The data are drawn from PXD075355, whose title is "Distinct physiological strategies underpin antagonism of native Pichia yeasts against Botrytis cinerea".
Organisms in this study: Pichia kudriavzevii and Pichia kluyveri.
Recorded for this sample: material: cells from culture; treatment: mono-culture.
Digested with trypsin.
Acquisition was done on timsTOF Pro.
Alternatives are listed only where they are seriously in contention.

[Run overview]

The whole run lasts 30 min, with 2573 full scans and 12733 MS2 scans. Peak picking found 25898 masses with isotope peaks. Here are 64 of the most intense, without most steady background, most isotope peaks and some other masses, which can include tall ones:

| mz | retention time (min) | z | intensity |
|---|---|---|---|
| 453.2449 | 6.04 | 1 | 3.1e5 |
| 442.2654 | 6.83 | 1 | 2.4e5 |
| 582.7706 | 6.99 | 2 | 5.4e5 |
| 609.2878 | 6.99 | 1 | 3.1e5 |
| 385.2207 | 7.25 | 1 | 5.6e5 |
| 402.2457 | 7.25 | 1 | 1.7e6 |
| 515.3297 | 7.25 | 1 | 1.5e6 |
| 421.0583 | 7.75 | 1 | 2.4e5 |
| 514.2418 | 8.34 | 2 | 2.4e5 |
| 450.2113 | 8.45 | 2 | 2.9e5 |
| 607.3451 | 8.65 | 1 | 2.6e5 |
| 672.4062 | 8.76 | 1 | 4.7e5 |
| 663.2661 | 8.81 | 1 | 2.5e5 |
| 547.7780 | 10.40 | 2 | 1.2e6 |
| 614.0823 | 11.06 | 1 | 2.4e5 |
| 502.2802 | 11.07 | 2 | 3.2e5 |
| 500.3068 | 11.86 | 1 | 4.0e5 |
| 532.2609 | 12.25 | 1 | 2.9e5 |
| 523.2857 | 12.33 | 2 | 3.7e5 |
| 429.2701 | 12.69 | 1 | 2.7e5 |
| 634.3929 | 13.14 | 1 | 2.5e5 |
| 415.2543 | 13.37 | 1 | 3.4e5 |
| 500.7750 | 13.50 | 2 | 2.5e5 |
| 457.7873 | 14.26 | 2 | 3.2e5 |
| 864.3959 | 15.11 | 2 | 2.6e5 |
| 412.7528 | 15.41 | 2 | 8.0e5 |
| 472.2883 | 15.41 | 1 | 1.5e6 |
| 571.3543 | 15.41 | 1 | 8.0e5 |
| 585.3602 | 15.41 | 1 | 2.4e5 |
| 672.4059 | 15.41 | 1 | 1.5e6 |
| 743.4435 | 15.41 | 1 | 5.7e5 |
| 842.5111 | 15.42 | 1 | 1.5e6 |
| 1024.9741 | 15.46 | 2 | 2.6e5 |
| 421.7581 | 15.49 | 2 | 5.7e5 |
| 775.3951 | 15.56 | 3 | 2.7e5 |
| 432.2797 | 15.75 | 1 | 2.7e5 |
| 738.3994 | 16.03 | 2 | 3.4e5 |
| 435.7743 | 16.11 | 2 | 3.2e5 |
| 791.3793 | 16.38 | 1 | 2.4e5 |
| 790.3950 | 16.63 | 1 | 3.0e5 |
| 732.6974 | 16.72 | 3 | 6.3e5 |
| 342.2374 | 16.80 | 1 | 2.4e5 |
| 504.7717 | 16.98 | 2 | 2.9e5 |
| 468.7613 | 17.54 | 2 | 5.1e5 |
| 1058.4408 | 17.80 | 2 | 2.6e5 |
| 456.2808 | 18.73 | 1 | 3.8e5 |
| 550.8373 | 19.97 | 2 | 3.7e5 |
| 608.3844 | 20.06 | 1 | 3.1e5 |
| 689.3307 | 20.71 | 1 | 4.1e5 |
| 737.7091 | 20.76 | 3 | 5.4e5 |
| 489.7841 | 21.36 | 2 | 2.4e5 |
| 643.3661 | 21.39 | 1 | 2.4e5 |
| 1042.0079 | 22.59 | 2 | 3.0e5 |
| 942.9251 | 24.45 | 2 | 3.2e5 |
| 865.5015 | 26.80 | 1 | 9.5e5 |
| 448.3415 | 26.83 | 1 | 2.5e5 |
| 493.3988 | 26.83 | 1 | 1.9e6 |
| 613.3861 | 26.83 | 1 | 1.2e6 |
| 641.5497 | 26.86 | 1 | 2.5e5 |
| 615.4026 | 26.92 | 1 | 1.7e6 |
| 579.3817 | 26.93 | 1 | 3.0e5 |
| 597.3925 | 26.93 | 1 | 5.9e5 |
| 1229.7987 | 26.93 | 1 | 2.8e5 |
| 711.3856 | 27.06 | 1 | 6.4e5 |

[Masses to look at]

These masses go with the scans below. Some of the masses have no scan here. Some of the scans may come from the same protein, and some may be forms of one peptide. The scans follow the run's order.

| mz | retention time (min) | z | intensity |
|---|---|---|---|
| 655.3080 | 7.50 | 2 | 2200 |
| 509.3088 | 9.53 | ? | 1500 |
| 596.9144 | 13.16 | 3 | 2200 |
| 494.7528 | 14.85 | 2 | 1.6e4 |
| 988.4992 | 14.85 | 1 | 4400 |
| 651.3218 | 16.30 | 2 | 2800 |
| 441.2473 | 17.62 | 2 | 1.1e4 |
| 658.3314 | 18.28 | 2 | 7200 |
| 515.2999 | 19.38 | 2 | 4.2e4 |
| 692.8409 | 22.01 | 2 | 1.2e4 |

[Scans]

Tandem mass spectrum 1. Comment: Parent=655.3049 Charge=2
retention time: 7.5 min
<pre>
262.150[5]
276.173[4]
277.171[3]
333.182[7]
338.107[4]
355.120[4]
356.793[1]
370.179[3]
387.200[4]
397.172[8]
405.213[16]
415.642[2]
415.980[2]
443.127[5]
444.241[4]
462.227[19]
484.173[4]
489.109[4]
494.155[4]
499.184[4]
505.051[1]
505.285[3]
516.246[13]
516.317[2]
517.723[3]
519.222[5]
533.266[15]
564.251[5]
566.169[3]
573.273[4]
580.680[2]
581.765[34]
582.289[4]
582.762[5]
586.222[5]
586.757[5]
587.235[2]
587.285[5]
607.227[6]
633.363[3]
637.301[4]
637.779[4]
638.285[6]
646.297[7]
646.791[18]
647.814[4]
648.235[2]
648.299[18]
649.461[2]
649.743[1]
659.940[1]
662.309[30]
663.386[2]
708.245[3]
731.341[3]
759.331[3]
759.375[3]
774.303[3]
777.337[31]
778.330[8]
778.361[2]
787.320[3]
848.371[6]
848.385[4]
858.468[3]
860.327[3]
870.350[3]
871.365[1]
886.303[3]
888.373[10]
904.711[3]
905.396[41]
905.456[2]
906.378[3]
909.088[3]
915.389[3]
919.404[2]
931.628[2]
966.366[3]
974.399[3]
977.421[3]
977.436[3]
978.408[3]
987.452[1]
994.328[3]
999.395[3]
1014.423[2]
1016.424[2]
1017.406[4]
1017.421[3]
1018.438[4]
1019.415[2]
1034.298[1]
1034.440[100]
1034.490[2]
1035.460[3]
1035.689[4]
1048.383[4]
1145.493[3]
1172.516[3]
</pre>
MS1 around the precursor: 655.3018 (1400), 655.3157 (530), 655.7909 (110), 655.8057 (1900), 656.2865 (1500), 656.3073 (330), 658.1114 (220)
Hits:
* FKEQDEAEASR (0.99)
From: Hsp70 family ATPase (DAPK24_039070, A0AAV5R8L5)
Ions assigned:
262.150,y2
276.173,b2
333.182,y3
387.200,b3-H2O
405.213,b3
462.227,y4
516.246,b4-NH3
517.723,y9^2
533.266,b4
581.765,y10^2
646.297,prec-H2O^2
646.791,prec-NH3^2
648.299,b5
662.309,y6
759.331,b6-H2O
777.337,b6
848.385,b7
888.373,y8-NH3
905.396,y8
977.421,b8
1016.424,y9-H2O
1017.406,y9-NH3
1034.440,y9
1145.493,y10-NH3

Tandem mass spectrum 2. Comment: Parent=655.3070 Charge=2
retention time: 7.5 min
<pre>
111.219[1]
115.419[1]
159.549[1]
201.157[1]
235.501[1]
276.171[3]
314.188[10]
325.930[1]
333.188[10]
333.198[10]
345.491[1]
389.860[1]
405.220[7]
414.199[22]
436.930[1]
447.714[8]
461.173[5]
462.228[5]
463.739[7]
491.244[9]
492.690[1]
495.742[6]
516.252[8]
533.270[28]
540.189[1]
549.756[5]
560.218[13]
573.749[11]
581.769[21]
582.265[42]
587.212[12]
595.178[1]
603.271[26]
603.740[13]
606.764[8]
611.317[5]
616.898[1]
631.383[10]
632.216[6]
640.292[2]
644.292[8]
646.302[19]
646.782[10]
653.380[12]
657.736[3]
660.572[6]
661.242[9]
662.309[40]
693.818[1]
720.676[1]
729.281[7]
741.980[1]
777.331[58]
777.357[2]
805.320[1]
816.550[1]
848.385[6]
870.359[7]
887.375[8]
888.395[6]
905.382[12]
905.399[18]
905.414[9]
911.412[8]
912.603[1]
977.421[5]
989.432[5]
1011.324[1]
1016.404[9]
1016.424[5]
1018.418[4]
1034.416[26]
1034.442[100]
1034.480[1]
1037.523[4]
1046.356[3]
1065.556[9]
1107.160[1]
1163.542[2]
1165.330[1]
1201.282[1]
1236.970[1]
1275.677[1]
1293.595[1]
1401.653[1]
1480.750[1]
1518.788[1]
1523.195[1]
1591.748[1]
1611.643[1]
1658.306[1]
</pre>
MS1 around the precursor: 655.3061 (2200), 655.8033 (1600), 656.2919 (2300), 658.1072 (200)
Same precursor as scan 1 and at about the same time. Shared peaks include that scan's b7, b8, y3, y4, y6, y8, y9 and y10^2.
Hits:
* FKEQDEAEASR (0.99)
From: Hsp70 family ATPase (DAPK24_039070, A0AAV5R8L5)
Ions assigned:
276.171,b2
333.188,y3
405.220,b3
462.228,y4
516.252,b4-NH3
533.270,b4
581.769,y10^2
644.292,y6-H2O
646.302,prec-H2O^2
646.782,prec-NH3^2
662.309,y6
777.331,b6
848.385,b7
887.375,y8-H2O
905.399,y8
977.421,b8
1016.424,y9-H2O
1034.442,y9

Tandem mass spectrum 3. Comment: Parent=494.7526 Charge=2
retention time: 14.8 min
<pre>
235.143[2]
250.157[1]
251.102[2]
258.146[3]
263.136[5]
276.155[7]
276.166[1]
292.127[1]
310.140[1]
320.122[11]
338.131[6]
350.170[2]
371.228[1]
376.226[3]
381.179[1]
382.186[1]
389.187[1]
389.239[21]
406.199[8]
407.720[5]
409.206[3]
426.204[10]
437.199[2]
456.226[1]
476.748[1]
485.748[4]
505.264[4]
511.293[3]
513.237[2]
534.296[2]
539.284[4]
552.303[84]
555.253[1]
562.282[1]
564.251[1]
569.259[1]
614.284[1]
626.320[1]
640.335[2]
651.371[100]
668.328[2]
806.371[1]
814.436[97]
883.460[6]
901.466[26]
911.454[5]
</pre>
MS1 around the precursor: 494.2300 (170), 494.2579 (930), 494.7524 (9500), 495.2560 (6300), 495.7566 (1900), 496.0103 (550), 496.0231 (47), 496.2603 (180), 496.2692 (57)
Hits:
* SSYVYLEK (0.99)
From: PA14 domain-containing protein (DAPK24_011630, A0AAV5R052)
Ions assigned:
251.102,internal SY
258.146,y2-H2O
276.155,y2
310.140,a3
320.122,b3-H2O
338.131,b3
350.170,internal SYV
371.228,y3-H2O
389.239,y3
406.199,internal YLE
407.720,y6^2
409.206,a4
426.204,internal YVY
437.199,b4
485.748,prec-H2O^2
505.264,internal VYLE
513.237,internal SYVY
534.296,y4-H2O
539.284,internal YVYL
552.303,y4
651.371,y5
814.436,y6
883.460,y7-H2O
901.466,y7

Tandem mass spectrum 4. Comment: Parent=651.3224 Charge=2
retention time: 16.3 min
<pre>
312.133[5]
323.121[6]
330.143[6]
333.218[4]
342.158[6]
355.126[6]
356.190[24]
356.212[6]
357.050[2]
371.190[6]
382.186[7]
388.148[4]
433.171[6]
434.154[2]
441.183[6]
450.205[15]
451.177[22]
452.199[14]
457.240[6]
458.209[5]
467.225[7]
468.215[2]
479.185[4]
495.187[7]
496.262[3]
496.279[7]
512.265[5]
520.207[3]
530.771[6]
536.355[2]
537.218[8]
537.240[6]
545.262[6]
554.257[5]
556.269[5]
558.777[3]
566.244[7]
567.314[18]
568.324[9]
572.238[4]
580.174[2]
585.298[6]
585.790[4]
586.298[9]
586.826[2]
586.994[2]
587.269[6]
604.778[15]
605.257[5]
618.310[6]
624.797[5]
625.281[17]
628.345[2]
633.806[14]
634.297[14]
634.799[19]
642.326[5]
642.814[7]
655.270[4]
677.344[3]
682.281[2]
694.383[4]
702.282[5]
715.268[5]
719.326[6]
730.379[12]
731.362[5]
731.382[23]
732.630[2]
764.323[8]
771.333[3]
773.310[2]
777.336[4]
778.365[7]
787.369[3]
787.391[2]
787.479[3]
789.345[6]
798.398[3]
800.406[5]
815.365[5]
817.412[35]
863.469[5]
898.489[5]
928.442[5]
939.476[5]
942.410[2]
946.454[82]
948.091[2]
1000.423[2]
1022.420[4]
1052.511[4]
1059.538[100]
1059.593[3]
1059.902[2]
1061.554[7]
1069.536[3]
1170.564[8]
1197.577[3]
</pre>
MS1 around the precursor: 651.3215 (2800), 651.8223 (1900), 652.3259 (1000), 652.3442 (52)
Hits:
* NQLESYAYSVK (0.99)
From: Hsp70 family ATPase (DAPK24_039070, A0AAV5R8L5)
Ions assigned:
333.218,y3
356.190,b3
467.225,b4-H2O
468.215,b4-NH3
496.279,y4
554.257,b5-H2O
567.314,y5
585.298,y10-H2O^2
585.790,y10-NH3^2
642.814,prec-NH3^2
730.379,y6
789.345,b7-NH3
817.412,y7
928.442,y8-H2O
946.454,y8
1059.538,y9
1170.564,y10-NH3

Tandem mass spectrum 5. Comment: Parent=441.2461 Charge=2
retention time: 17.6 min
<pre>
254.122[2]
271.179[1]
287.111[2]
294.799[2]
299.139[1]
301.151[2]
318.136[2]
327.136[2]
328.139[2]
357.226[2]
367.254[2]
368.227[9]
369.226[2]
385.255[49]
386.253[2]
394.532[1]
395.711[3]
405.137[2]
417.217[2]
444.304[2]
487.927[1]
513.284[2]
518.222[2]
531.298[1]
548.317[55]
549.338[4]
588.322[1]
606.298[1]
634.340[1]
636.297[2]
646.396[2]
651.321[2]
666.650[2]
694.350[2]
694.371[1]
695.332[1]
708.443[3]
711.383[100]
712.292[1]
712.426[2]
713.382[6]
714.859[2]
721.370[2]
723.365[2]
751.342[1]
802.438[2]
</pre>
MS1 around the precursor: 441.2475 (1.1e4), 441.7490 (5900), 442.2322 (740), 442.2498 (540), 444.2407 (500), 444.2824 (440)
Hits:
* GIYYPIR (0.70)
From: PA14 domain-containing protein (DAPK24_011630, A0AAV5R052), if the peptide is right
Ions assigned:
271.179,y2-NH3
299.139,internal YY-CO
327.136,internal YY
368.227,y3-NH3
385.255,y3
531.298,y4-NH3
548.317,y4
694.350,y5-NH3
711.383,y5

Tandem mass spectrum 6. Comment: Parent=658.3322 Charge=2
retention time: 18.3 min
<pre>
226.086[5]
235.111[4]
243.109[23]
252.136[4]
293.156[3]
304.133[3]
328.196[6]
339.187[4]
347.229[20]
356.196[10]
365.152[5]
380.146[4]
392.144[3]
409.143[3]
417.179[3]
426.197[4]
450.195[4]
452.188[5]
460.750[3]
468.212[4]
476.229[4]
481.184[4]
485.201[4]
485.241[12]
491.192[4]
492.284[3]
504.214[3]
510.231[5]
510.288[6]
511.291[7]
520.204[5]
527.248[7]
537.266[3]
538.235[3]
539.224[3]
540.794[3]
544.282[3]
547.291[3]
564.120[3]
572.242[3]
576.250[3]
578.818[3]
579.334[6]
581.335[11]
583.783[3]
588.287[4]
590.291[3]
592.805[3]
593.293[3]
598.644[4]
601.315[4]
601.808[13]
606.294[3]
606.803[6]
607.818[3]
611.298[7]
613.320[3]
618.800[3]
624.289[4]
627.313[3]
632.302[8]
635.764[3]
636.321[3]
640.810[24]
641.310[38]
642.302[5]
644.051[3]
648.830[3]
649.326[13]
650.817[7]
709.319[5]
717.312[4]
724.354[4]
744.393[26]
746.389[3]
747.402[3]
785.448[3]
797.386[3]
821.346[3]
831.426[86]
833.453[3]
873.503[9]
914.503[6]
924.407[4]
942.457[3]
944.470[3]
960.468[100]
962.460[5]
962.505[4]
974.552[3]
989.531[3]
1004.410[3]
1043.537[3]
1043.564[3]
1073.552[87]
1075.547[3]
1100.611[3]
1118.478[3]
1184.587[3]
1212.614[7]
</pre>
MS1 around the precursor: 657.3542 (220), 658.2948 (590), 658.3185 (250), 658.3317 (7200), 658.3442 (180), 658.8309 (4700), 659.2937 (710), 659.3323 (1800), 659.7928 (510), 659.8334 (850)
Hits:
* NQLESYAYSLK (0.99)
From: a variant or close relative of Hsp70 family ATPase (DAPK24_039070, A0AAV5R8L5)
Ions assigned:
243.109,b2
328.196,a3
347.229,y3
356.196,b3
380.146,internal ESY
468.212,b4-NH3
485.201,internal SYAY
492.284,y4-H2O
510.288,y4
581.335,y5
601.315,y10^2
649.326,prec-H2O^2
744.393,y6
831.426,y7
942.457,y8-H2O
960.468,y8
1073.552,y9
1184.587,y10-NH3

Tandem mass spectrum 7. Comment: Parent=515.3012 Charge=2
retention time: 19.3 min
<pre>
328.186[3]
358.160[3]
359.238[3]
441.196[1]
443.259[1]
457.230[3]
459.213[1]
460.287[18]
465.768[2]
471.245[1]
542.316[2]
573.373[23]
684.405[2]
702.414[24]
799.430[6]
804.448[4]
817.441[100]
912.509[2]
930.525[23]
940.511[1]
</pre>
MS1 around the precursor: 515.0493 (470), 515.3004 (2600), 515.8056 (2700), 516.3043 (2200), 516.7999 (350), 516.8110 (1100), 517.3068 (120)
Hits:
* VLDELTLAR (0.99)
Ions assigned:
328.186,b3
358.160,internal LDE
359.238,y3
443.259,y4-NH3
457.230,b4
460.287,y4
465.768,y8^2
471.245,internal LDEL
573.373,y5
684.405,y6-H2O
702.414,y6
799.430,y7-H2O
817.441,y7
912.509,y8-H2O
930.525,y8

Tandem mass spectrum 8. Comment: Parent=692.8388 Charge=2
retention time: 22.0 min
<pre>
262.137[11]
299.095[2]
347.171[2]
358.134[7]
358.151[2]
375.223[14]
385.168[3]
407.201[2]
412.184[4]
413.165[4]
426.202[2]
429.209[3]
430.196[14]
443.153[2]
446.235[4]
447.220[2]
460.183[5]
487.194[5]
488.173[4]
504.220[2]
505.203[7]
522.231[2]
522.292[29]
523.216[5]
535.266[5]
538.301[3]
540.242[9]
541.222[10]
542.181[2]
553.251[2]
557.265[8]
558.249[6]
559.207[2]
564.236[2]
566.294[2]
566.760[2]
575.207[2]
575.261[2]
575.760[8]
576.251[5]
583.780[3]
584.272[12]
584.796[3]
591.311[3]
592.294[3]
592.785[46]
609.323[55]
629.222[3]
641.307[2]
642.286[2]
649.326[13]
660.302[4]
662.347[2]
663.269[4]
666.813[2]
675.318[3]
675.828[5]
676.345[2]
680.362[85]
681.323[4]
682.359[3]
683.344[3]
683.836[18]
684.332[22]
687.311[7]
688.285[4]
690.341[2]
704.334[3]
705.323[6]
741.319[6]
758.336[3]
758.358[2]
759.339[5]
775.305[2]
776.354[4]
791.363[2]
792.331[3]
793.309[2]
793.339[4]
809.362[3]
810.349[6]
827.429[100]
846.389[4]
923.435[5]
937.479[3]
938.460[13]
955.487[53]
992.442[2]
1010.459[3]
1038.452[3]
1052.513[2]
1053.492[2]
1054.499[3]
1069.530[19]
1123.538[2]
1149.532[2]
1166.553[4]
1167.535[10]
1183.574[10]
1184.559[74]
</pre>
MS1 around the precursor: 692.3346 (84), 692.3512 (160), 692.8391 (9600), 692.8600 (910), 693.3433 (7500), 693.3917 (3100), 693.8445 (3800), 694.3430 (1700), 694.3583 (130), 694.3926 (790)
Hits: unidentified
Part of the spectrum fits: SLNNQFASFIDK, charge 2, m/z 692.35; its peaks: y3 375.223, b4 429.209, y4 522.292, b5 557.265, y5 609.323, y6 680.362, b6 704.334, y7 827.429, y8 955.487, y9 1069.530, y10 1183.574

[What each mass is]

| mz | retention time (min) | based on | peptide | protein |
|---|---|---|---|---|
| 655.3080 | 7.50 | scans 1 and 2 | FKEQDEAEASR | Hsp70 family ATPase (A0AAV5R8L5) |
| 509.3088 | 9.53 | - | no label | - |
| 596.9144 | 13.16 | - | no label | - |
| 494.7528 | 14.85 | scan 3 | SSYVYLEK | PA14 domain-containing protein (A0AAV5R052) |
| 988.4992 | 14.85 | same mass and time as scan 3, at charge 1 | SSYVYLEK | PA14 domain-containing protein (A0AAV5R052) |
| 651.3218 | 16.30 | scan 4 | NQLESYAYSVK | Hsp70 family ATPase (A0AAV5R8L5) |
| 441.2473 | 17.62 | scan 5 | GIYYPIR (uncertain) | PA14 domain-containing protein (A0AAV5R052), if the peptide is right |
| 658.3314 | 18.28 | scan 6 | NQLESYAYSLK | a variant or close relative of Hsp70 family ATPase (A0AAV5R8L5) |
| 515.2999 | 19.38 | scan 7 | VLDELTLAR | - |
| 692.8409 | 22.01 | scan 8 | no label | - |

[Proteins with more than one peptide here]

- Scans 1, 2, 4 and 6: 3 peptides of Hsp70 family ATPase (DAPK24_039070, A0AAV5R8L5) or of its close relatives.